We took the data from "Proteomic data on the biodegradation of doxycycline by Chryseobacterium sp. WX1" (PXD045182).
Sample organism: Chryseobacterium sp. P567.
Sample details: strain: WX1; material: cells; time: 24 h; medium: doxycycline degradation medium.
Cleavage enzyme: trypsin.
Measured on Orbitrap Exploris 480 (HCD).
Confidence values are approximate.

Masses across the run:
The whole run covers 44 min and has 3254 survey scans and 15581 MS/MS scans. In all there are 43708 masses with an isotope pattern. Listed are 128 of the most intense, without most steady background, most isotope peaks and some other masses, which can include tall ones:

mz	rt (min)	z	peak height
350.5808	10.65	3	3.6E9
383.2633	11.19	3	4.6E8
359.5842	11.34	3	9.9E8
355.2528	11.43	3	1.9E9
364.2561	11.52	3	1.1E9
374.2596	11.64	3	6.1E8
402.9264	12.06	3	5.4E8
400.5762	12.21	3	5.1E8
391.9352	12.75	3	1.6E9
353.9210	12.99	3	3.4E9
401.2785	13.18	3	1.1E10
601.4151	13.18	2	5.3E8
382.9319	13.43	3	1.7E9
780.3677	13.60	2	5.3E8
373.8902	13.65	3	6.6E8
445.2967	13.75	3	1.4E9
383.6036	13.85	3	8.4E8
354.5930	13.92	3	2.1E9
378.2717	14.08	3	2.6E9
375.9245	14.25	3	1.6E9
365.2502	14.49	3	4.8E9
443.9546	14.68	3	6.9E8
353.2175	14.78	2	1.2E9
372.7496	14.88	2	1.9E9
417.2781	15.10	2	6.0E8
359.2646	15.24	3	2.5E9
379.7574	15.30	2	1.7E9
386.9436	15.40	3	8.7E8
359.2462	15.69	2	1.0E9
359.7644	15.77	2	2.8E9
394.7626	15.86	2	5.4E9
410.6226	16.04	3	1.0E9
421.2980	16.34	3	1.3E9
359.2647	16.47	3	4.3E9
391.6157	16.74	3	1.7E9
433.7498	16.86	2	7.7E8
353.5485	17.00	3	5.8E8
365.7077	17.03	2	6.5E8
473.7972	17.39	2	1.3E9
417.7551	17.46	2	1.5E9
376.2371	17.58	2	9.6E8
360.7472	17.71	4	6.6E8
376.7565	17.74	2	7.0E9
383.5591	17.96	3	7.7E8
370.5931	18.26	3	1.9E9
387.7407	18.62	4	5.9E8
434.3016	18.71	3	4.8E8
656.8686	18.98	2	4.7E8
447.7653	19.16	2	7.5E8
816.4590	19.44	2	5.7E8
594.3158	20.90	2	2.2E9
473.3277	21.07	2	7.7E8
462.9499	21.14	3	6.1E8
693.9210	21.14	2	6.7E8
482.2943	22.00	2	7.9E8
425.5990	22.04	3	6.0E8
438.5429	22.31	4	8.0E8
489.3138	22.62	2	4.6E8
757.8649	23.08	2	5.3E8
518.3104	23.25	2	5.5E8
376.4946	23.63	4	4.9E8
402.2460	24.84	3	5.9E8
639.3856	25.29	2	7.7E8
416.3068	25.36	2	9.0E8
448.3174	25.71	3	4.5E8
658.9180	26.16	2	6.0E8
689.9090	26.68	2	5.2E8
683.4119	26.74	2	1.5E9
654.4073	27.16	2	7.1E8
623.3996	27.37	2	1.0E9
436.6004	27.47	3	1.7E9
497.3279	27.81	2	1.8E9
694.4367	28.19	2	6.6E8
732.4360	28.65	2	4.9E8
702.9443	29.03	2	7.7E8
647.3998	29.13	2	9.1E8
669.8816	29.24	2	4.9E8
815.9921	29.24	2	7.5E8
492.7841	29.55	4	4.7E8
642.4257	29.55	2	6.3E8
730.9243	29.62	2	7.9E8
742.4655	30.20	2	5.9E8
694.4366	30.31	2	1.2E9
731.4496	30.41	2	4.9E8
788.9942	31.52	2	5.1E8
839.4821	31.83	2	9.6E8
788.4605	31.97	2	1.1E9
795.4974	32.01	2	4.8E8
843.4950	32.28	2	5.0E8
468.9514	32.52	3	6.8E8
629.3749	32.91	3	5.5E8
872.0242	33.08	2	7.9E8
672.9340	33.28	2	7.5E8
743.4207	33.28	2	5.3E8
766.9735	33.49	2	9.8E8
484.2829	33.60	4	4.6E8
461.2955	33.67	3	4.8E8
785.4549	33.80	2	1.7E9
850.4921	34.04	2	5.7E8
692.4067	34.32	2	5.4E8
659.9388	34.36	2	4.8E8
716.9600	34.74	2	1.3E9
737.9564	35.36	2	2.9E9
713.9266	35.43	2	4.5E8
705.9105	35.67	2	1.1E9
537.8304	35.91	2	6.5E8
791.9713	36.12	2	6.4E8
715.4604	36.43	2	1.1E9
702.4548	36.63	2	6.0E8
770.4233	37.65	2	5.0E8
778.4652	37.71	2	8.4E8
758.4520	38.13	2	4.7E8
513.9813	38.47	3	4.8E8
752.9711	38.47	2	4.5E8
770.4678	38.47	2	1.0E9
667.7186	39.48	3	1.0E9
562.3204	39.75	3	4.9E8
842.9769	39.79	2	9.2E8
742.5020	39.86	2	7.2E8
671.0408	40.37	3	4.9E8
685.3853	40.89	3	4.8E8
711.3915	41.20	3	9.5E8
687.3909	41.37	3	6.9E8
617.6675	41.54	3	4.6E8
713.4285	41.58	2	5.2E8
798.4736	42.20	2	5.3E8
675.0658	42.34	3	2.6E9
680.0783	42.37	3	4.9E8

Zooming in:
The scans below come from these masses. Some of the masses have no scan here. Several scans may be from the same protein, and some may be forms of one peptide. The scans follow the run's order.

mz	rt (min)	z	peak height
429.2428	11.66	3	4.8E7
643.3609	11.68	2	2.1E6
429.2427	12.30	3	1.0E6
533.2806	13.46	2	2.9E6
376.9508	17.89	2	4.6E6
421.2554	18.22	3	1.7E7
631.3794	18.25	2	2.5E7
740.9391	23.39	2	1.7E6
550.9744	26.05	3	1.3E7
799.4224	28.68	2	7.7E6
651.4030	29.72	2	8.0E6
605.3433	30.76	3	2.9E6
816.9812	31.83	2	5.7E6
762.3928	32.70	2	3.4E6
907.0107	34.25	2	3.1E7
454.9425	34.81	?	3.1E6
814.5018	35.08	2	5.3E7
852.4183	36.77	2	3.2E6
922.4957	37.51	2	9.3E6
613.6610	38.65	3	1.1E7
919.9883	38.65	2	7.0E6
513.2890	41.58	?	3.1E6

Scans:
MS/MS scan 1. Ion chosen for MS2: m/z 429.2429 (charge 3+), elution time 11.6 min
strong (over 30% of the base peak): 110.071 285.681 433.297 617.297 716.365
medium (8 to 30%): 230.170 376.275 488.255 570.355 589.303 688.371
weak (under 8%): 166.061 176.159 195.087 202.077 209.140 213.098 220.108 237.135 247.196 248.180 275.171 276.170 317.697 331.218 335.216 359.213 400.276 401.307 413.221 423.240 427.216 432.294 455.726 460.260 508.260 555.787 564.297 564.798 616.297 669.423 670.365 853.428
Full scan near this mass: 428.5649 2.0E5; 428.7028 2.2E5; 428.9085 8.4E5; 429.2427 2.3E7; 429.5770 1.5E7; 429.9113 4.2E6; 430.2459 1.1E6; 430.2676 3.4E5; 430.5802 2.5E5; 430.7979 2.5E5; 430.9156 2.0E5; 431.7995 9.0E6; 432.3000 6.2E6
Best candidate: [TMT6plex]-EEEVHGK[TMT6plex]
Conf.: 99%
Source protein: Multifunctional fusion protein (secD, A0A411DM27, Chryseobacterium indologenes)
Peak identities:
imm. H	110.071
y2	433.297
b3	617.297
y3++	285.681
b4	716.365
b2	488.255
y3	570.355
a3	589.303
intact tag	230.170
a4	688.371
y1	376.275
b1	359.213
y4++	335.216
b5++	427.216
a2	460.260
int(VH)	237.135
int(HG)	195.087
parent-H2O+++	423.240
a1	331.218
int(VH-CO)	209.140
y4	669.423
b5	853.428
b6++	455.726

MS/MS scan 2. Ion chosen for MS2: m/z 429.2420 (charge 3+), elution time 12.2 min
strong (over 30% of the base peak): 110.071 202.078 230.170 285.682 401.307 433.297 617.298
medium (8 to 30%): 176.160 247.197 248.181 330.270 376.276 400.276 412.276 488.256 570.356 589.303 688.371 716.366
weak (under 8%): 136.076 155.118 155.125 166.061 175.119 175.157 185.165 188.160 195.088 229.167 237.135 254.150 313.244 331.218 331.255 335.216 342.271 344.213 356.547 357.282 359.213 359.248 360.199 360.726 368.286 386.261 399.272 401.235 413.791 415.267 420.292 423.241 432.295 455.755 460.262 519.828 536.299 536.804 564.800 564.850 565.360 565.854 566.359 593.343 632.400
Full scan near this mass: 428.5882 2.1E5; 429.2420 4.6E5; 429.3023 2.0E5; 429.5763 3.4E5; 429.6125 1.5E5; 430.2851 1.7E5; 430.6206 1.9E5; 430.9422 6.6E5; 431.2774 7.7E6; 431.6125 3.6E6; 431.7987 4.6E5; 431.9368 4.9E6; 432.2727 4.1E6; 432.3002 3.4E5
The same precursor as scan 1. Recurring here: scan 1's b2, b3, b4, y1, y2, y3, y3++ and y4++.
Best candidate: [TMT6plex]-EEEVHGK[TMT6plex]
Conf.: 98%
Source protein: Multifunctional fusion protein (secD, A0A411DM27, Chryseobacterium indologenes)
Peak identities:
imm. H	110.071
intact tag	230.170
y2	433.297
b3	617.298
y3++	285.682
b4	716.366
y1	376.276
b2	488.256
y3	570.356
a3	589.303
a4	688.371
b1	359.213
y1-NH3	359.248
y4++	335.216
a2	460.262
int(VH)	237.135
parent-H2O+++	423.241
int(HG)	195.088
a1	331.218

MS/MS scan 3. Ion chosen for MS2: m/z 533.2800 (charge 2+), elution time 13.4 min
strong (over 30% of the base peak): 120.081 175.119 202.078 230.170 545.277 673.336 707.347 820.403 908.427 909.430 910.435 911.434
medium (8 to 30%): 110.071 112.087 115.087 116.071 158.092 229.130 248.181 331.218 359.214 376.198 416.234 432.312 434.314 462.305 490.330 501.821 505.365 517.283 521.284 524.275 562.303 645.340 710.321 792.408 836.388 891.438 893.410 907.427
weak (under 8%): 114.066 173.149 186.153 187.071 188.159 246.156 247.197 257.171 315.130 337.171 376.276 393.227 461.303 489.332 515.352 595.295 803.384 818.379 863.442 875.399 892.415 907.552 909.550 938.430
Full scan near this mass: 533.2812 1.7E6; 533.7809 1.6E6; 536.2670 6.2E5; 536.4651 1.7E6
Best candidate: [TMT6plex]-EGEQFAR
Conf.: 99%
Source protein: AraC family transcriptional regulator (EU348_21065, A0A411DT20, Chryseobacterium indologenes)
Peak identities:
b4	673.336
y1	175.119
imm. F	120.081
intact tag	230.170
b3	545.277
b5	820.403
y6	707.347
b6	891.438
y1-NH3	158.092
y4	521.284
a5	792.408
y2-NH3	229.130
b1	359.214
a4	645.340
imm. R-NH3	112.087
parent-H2O++	524.275
a1	331.218
a3	517.283
b2	416.234
y3-NH3	376.198
a6	863.442
b5-NH3	803.384
y3	393.227
y2	246.156
int(GEQ)	315.130
int(GE)	187.071

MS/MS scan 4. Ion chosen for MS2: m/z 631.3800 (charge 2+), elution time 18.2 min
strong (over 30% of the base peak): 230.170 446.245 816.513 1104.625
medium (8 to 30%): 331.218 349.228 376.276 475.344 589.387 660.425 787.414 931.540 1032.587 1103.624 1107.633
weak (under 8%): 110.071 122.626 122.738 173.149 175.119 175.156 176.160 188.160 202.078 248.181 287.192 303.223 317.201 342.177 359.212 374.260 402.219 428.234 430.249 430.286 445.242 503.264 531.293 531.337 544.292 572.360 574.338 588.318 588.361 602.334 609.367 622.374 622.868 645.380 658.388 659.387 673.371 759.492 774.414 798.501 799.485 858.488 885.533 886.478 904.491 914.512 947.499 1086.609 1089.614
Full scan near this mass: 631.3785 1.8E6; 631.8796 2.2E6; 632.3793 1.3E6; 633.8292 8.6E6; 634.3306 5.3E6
Best candidate: [TMT6plex]-TN[Deamidated]GVANVK[TMT6plex]
Conf.: 99%
Source protein: Multifunctional fusion protein (secD, A0A411DM27, Chryseobacterium indologenes)
Peak identities:
b2	446.245
y6	816.513
intact tag	230.170
y1	376.276
y7	931.540
b1	331.218
y4	660.425
b6	787.414
y3	589.387
y2	475.344
parent-H2O++	622.374
a1	303.223
b7	886.478
b4	602.334
b5	673.371
b3	503.264
parent-NH3++	622.868
a4	574.338
y5	759.492
a7	858.488
b2-H2O	428.234
y7-NH3	914.512
y6-NH3	799.485
y3-NH3	572.360
a5	645.380
int(GVAN)	342.177

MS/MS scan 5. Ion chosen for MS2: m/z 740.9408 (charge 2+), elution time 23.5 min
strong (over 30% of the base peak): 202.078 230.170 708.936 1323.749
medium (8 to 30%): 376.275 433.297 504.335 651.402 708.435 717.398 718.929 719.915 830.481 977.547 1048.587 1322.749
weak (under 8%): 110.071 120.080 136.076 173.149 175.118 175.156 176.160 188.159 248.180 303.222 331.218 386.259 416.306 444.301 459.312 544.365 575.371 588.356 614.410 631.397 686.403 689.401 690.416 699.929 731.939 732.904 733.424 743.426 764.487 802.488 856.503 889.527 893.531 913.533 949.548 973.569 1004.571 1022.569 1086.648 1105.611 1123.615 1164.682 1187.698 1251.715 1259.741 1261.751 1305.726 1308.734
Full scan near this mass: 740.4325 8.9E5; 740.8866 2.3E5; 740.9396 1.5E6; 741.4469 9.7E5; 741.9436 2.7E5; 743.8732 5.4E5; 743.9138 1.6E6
Best candidate: TK[TMT6plex]EELFAGK[TMT6plex]
Conf.: 99%
Source protein: Multifunctional fusion protein (secD, A0A411DM27, Chryseobacterium indologenes)
Peak identities:
intact tag	230.170
y2	433.297
y3	504.335
y1	376.275
b4	717.398
b6	977.547
b7	1048.587
y4	651.402
b5	830.481
parent-H2O++	731.939
y5	764.487
y7	1022.569
b2	459.312
y6	893.531
b3	588.356
b8	1105.611
a5	802.488
y8++	690.416
a4	689.401
imm. F	120.080

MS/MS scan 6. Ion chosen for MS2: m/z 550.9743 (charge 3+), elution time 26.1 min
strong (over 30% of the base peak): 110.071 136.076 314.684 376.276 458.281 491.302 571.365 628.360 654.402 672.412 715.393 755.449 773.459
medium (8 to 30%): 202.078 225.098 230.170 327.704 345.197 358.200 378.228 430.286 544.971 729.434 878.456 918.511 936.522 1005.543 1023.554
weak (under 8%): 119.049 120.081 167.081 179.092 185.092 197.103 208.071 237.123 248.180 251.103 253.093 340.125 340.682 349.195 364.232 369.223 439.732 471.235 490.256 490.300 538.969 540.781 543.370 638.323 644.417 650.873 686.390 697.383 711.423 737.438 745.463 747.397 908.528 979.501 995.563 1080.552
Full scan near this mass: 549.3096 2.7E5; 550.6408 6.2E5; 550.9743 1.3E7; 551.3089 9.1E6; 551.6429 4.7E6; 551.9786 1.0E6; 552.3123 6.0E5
Best candidate: [TMT6plex]-DILTTYSHDK[TMT6plex]
Conf.: 99%
Source protein: RNA polymerase sigma-54 factor (rpoN, A0A411DJT4, Chryseobacterium indologenes)
Peak identities:
y2	491.302
imm. Y	136.076
imm. H	110.071
y1	376.276
y3++	314.684
y3	628.360
b5	773.459
y4	715.393
b3	571.365
b2	458.281
b5-H2O	755.449
b4	672.412
b4-H2O	654.402
intact tag	230.170
y4++	358.200
b1	345.197
b7	1023.554
int(SH)	225.098
b7-H2O	1005.543
b6	936.522
a2	430.286
y5	878.456
parent-H2O+++	544.971
b6-H2O	918.511
int(HD)	253.093
a5	745.463
a6	908.528
int(SH-CO)	197.103
y5++	439.732
y6	979.501
y4-H2O	697.383
y4-H2O++	349.195
y7	1080.552
a4	644.417
b9++	638.323
a3	543.370
y6++	490.256
a7	995.563
int(SHD)	340.125
y7++	540.781
int(YS)	251.103

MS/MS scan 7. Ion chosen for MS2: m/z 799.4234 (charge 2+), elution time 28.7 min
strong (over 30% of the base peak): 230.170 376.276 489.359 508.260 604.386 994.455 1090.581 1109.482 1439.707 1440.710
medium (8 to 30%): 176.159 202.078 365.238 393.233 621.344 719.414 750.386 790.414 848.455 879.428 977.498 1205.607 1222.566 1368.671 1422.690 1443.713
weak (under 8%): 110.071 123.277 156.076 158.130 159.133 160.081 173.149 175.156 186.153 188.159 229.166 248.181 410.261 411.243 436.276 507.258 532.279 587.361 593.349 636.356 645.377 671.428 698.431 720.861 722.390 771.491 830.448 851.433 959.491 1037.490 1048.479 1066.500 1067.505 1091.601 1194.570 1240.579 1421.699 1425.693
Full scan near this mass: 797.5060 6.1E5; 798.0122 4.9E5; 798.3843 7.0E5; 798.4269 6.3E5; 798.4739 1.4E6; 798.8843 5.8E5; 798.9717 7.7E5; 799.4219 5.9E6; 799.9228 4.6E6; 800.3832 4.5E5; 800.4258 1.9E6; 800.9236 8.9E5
Best candidate: [TMT6plex]-YDIEEDDLK[TMT6plex]
Conf.: 99%
Source protein: RNA polymerase sigma-54 factor (rpoN, A0A411DJT4, Chryseobacterium indologenes)
Peak identities:
intact tag	230.170
b2	508.260
y2	489.359
b7	1109.482
y3	604.386
y1	376.276
b6	994.455
y7	1090.581
b4	750.386
y8	1205.607
b1	393.233
y6	977.498
b3	621.344
y5	848.455
b5	879.428
b8	1222.566
a1	365.238
parent-H2O++	790.414
y4	719.414
a3	593.349
a4	722.390
a5	851.433
y6-H2O	959.491
a8	1194.570
y5-H2O	830.448
y3-NH3	587.361

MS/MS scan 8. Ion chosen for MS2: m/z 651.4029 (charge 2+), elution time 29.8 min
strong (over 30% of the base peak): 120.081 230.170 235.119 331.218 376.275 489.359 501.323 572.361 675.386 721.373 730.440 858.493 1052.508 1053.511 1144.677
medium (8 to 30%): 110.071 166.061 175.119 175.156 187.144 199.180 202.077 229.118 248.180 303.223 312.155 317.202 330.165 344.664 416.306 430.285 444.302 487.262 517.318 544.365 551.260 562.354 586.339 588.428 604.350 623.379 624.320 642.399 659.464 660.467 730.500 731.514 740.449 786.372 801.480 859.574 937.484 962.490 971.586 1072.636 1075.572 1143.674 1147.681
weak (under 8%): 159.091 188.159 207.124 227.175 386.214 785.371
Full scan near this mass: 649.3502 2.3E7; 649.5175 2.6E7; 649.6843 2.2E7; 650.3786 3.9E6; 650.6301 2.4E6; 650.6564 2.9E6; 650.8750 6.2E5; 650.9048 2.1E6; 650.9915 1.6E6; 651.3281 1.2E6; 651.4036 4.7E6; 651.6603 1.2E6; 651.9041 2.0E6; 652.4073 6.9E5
Best candidate: [TMT6plex]-TIGAPAWK[TMT6plex]
Conf.: 99%
Source protein: Tail-specific protease (EU348_19075, A0A411DS04, Chryseobacterium indologenes)
Peak identities:
intact tag	230.170
y4	730.440
y1	376.275
b4	572.361
b1	331.218
b3	501.323
y2	562.354
y7	971.586
a4	544.365
b2	444.302
b6	740.449
a1	303.223
y5	801.480
parent-H2O++	642.399
a2	416.306
imm. W	159.091

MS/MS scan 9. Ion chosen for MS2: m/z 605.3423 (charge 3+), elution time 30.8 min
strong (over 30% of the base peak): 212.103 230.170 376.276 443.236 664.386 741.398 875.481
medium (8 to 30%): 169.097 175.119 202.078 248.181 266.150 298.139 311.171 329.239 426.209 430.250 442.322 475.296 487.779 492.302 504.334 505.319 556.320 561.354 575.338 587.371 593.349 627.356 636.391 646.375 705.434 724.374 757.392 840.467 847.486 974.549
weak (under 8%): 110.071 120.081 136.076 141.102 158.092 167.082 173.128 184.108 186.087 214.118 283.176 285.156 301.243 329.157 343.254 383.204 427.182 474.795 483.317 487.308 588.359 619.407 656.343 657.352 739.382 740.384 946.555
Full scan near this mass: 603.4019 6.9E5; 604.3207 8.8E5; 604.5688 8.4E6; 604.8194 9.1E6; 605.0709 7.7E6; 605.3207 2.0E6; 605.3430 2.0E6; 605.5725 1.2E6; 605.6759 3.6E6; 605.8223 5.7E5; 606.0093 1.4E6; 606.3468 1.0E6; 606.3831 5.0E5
Best candidate: [TMT6plex]-VYTAPNVVNAIPNGR
Conf.: 99%
Source protein: Multifunctional fusion protein (secD, A0A411DM27, Chryseobacterium indologenes)
Peak identities:
b4	664.386
b6	875.481
y4	443.236
y7	741.398
int(PN)	212.103
intact tag	230.170
b3	593.349
y8	840.467
y4-NH3	426.209
y6	627.356
y5	556.320
b1	329.239
b7	974.549
y1	175.119
b2	492.302
b3-H2O	575.338
int(AP)	169.097
b4-H2O	646.375
int(PNV)	311.171
a4	636.391
y7-NH3	724.374
a6	847.486
int(NA)	186.087
int(VNA)	285.156
y1-NH3	158.092
int(AP-CO)	141.102
int(PN-CO)	184.108
a1	301.243
int(NV)	214.118
imm. Y	136.076
y3-NH3	329.157
a7	946.555

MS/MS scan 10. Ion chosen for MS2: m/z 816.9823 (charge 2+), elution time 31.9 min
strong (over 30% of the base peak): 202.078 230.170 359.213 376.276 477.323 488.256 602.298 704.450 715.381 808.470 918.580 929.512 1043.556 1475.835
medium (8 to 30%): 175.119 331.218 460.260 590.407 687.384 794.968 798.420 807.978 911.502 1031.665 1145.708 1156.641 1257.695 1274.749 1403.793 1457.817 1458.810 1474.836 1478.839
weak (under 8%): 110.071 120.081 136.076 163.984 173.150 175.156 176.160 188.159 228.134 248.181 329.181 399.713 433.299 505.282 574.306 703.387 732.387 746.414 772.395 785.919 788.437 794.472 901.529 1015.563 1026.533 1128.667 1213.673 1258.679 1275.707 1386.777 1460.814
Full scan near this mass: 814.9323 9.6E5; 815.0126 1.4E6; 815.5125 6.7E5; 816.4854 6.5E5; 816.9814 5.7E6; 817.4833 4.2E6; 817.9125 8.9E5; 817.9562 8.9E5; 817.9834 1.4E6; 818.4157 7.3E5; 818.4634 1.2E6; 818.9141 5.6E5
Best candidate: [TMT6plex]-EENITLNITK[TMT6plex]
Conf.: 99%
Source protein: Tail-specific protease (EU348_19075, A0A411DS04, Chryseobacterium indologenes)
Peak identities:
intact tag	230.170
y1	376.276
parent-NH3++	808.470
y2	477.323
b3	602.298
b7	1043.556
y6	918.580
b4	715.381
b2	488.256
y4	704.450
b1	359.213
b6	929.512
b8	1156.641
parent-H2O++	807.978
a4	687.384
y3	590.407
y8	1145.708
a1	331.218
y9	1274.749
b9	1257.695
y7	1031.665
b6-H2O	911.502
a2	460.260
b5-H2O	798.420
a3	574.306
a7	1015.563
int(NI)	228.134
b7-NH3	1026.533
int(NIT)	329.181

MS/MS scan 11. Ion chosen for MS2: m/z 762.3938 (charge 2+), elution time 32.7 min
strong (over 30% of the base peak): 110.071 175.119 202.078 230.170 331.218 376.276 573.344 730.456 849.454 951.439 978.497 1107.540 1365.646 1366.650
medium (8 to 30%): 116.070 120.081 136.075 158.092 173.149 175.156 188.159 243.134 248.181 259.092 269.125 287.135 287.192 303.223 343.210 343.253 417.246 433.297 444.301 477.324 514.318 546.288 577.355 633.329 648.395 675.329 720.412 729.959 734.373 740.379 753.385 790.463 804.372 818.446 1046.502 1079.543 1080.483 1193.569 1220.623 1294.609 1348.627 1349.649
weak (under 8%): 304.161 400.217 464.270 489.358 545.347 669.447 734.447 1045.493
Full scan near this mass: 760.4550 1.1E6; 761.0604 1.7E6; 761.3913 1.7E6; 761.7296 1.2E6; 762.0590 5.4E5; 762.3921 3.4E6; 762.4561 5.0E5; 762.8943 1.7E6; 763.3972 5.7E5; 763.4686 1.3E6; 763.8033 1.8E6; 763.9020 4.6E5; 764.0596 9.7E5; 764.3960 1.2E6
Best candidate: [TMT6plex]-TLEFEEELER
Conf.: 99%
Source protein: RNA polymerase sigma-54 factor (rpoN, A0A411DJT4, Chryseobacterium indologenes)
Peak identities:
intact tag	230.170
y1	175.119
b7	1107.540
b6	978.497
b5	849.454
b3	573.344
b1	331.218
y7	951.439
y9	1193.569
b4	720.412
y4	546.288
b2	444.301
y3	417.246
y5	675.329
imm. F	120.081
parent-H2O++	753.385
y8	1080.483
b8	1220.623
a1	303.223
int(LE)	243.134
a7	1079.543
int(EE)	259.092
y6	804.372
y2-NH3	287.135
y1-NH3	158.092
y3-NH3	400.217
y2	304.161
a3	545.347

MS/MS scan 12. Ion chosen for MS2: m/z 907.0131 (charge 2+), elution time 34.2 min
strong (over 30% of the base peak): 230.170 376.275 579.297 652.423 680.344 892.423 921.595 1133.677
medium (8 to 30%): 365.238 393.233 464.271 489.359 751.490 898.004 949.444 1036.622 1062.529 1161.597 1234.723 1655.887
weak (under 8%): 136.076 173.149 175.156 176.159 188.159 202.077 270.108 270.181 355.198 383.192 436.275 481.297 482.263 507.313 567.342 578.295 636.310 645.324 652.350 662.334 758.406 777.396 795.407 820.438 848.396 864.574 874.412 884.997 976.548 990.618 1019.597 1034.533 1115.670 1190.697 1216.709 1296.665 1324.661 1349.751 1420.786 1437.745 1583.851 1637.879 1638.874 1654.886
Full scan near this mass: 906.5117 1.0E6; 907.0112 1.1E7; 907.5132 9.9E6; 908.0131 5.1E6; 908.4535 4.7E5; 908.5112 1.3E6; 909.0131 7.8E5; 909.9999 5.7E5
Best candidate: [TMT6plex]-YADTPN[Deamidated]GIVYLK[TMT6plex]
Conf.: 99%
Source protein: RNA polymerase sigma-54 factor (rpoN, A0A411DJT4, Chryseobacterium indologenes)
Peak identities:
b3	579.297
y6	921.595
intact tag	230.170
b6	892.423
b4	680.344
y1	376.275
y3	652.423
y8	1133.677
b1	393.233
y7	1036.622
y2	489.359
y4	751.490
y9	1234.723
b2	464.271
a1	365.238
b8	1062.529
b7	949.444
b9	1161.597
parent-H2O++	898.004
a4	652.350
b10	1324.661
y11	1420.786
y10	1349.751
b11	1437.745
a2	436.275
a8	1034.533
imm. Y	136.076
y8++	567.342
y5	864.574
int(PN[Deamidated]GI)	383.192
int(PN[Deamidated]GIV)	482.263
b4-H2O	662.334
int(PN[Deamidated]GIVY)	645.324
y7-NH3	1019.597
b6-H2O	874.412
y9-H2O	1216.709
b5	777.396
a10	1296.665
int(GIV)	270.181
int(PN[Deamidated]G)	270.108

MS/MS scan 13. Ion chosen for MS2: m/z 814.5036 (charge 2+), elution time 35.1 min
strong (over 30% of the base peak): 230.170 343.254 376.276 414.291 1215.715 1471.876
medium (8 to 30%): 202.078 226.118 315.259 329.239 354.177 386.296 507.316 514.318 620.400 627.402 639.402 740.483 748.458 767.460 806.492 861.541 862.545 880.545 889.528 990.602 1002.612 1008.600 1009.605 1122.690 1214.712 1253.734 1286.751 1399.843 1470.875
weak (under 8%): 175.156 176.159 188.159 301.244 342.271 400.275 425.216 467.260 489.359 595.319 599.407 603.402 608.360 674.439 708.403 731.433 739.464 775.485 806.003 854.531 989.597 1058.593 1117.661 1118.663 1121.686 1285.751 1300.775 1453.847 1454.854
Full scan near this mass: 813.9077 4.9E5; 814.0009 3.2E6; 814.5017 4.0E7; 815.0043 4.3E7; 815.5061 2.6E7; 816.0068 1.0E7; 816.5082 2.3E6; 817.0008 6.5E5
Best candidate: [TMT6plex]-LAPQQIQLMK[TMT6plex]
Conf.: 99%
Source protein: RNA polymerase sigma-54 factor (rpoN, A0A411DJT4, Chryseobacterium indologenes)
Peak identities:
intact tag	230.170
b2	414.291
b1	343.254
y1	376.276
a1	315.259
y4	748.458
y8	1214.712
y2	507.316
y3	620.400
a2	386.296
int(PQQ)	354.177
b5	767.460
y5 isotope	862.545
y5	861.541
int(PQ)	226.118
b6	880.545
b7	1008.600
b4	639.402
y9	1285.751
y6	989.597
a5	739.464
y4-NH3	731.433
int(PQQI)	467.260
b8	1121.686
y7 isotope	1118.663
int(PQQIQL)	708.403
int(APQQ)	425.216
int(PQQIQ)	595.319
y7	1117.661

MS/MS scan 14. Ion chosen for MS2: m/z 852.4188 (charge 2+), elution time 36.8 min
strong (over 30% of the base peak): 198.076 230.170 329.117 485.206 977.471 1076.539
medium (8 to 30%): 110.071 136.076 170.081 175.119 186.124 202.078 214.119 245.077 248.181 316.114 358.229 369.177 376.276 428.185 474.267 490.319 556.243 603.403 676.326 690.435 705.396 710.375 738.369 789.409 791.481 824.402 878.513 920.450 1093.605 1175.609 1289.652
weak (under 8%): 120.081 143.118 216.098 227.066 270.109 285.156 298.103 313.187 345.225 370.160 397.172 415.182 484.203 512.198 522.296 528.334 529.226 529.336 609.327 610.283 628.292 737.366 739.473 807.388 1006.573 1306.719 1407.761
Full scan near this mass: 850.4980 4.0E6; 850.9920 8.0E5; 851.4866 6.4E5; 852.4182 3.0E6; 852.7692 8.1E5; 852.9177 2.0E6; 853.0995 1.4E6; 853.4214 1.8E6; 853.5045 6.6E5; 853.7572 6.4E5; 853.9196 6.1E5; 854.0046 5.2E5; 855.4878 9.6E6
Best candidate: EDAVNVVGMLSDEAVR
Conf.: 99%
Source protein: Tail-specific protease (EU348_19075, A0A411DS04, Chryseobacterium indologenes)
Peak identities:
y9	977.471
y10	1076.539
y12	1289.652
b3	316.114
y1	175.119
y4	474.267
b2	245.077
y11	1175.609
y7	789.409
y6	676.326
y8	920.450
b3-H2O	298.103
y3	345.225
b5	529.226
b4	415.182
b5-NH3	512.198
b2-H2O	227.066
b4-H2O	397.172
b6-H2O	610.283
int(AVN)	285.156
int(VNV)	313.187
b6	628.292

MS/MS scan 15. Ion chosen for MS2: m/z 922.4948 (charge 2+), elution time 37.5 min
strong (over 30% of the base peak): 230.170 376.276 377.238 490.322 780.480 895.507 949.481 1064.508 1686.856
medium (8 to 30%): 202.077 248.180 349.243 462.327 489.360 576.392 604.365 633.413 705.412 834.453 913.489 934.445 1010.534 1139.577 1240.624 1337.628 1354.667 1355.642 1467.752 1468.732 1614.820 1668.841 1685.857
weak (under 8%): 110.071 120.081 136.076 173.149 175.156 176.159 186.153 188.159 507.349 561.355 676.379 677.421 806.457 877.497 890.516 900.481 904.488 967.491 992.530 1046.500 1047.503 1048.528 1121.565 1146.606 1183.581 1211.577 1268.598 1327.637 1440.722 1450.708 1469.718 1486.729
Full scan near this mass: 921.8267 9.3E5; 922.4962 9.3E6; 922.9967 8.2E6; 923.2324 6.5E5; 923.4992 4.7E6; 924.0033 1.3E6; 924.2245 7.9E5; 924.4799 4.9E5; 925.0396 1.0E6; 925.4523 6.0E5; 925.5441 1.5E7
Best candidate: [TMT6plex]-FLNTEDDFGSLK[TMT6plex]
Conf.: 99%
Source protein: Tail-specific protease (EU348_19075, A0A411DS04, Chryseobacterium indologenes)
Peak identities:
intact tag	230.170
b1	377.238
y5	780.480
y1	376.276
b7	1064.508
b6	949.481
b2	490.322
y6	895.507
a1	349.243
b3	604.365
parent-H2O++	913.489
y4	633.413
y10	1354.667
b5	834.453
y11	1467.752
y7	1010.534
y2	489.360
y9	1240.624
b10	1355.642
b4	705.412
y3	576.392
y8	1139.577
a2	462.327
b10-H2O	1337.628
b8	1211.577
b9	1268.598
b11-H2O	1450.708
imm. F	120.081
a5	806.457
a4	677.421
a10	1327.637
y7-H2O	992.530
y6-H2O	877.497
y8-H2O	1121.565
a8	1183.581
b7-H2O	1046.500

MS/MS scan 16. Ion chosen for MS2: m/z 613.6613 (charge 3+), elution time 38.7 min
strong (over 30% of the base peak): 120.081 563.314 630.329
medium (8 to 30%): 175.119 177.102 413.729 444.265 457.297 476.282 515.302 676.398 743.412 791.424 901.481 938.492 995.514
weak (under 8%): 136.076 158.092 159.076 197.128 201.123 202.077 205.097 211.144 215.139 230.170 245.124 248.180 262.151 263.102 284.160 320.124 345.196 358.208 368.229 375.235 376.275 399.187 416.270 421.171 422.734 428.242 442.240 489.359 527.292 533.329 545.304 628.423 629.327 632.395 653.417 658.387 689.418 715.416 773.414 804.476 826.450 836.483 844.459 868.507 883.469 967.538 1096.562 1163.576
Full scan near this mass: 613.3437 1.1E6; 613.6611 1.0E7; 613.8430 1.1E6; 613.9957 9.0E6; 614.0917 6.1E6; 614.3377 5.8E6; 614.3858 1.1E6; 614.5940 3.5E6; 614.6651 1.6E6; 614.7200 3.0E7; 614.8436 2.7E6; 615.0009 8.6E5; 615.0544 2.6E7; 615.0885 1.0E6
Best candidate: [TMT6plex]-DVADITGFDISTISR
Conf.: 99%
Source protein: RNA polymerase sigma-54 factor (rpoN, A0A411DJT4, Chryseobacterium indologenes)
Peak identities:
b4	630.329
imm. F	120.081
y5	563.314
y7	791.424
y6	676.398
b5	743.412
y9	995.514
b7	901.481
b3	515.302
y1	175.119
y4	476.282
int(GF-CO)	177.102
y8	938.492
b2	444.265
b9	1163.576
b6	844.459
int(IS)	201.123
y10	1096.562
int(GFD)	320.124
intact tag	230.170
b1	345.196
y2	262.151
y2-NH3	245.124
int(TGFD)	421.171
int(FD)	263.102
int(GF)	205.097
y3	375.235
b7-H2O	883.469
int(TG)	159.076
a2	416.270
int(IT)	215.139
a5	715.416
b6-H2O	826.450
y3-NH3	358.208
y5-H2O	545.304
int(IT-H2O)	197.128
y1-NH3	158.092
y7-H2O	773.414
y6-H2O	658.387

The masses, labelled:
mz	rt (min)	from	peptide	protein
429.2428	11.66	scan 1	[TMT6plex]-EEEVHGK[TMT6plex]	secD
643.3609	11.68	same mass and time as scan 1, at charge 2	[TMT6plex]-EEEVHGK[TMT6plex]	secD
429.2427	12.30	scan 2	[TMT6plex]-EEEVHGK[TMT6plex]	secD
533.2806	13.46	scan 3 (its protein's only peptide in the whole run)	[TMT6plex]-EGEQFAR	AraC family transcriptional regulator (A0A411DT20) (rests on one peptide)
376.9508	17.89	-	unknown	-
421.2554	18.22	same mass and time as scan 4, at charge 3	[TMT6plex]-TN[Deamidated]GVANVK[TMT6plex]	secD
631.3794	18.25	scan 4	[TMT6plex]-TN[Deamidated]GVANVK[TMT6plex]	secD
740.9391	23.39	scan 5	TK[TMT6plex]EELFAGK[TMT6plex]	secD
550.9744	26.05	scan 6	[TMT6plex]-DILTTYSHDK[TMT6plex]	rpoN
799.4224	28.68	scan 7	[TMT6plex]-YDIEEDDLK[TMT6plex]	rpoN
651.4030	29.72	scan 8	[TMT6plex]-TIGAPAWK[TMT6plex]	Tail-specific protease (A0A411DS04)
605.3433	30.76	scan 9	[TMT6plex]-VYTAPNVVNAIPNGR	secD
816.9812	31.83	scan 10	[TMT6plex]-EENITLNITK[TMT6plex]	Tail-specific protease (A0A411DS04)
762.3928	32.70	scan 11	[TMT6plex]-TLEFEEELER	rpoN
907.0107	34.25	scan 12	[TMT6plex]-YADTPN[Deamidated]GIVYLK[TMT6plex]	rpoN
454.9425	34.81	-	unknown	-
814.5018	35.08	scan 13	[TMT6plex]-LAPQQIQLMK[TMT6plex]	rpoN
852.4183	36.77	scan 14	EDAVNVVGMLSDEAVR	Tail-specific protease (A0A411DS04)
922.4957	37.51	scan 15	[TMT6plex]-FLNTEDDFGSLK[TMT6plex]	Tail-specific protease (A0A411DS04)
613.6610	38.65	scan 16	[TMT6plex]-DVADITGFDISTISR	rpoN
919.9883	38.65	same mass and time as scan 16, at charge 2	[TMT6plex]-DVADITGFDISTISR	rpoN
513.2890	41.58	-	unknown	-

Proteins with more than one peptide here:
- Scans 1, 2, 4, 5 and 9: 4 peptides of Multifunctional fusion protein (secD, A0A411DM27, Chryseobacterium indologenes). These scans cover residues 284-291, 400-414, 536-544 and 952-958 of its 969 residues.
- Scans 6, 7, 11, 12, 13 and 16: 6 peptides of RNA polymerase sigma-54 factor (rpoN, A0A411DJT4, Chryseobacterium indologenes). These scans cover residues 14-23, 29-38, 239-247, 308-317, 380-394 and 400-411 of its 487 residues.
- Scans 8, 10, 14 and 15: 4 peptides of Tail-specific protease (EU348_19075, A0A411DS04, Chryseobacterium indologenes). These scans cover residues 288-295, 314-329, 521-532 and 626-635 of its 709 residues.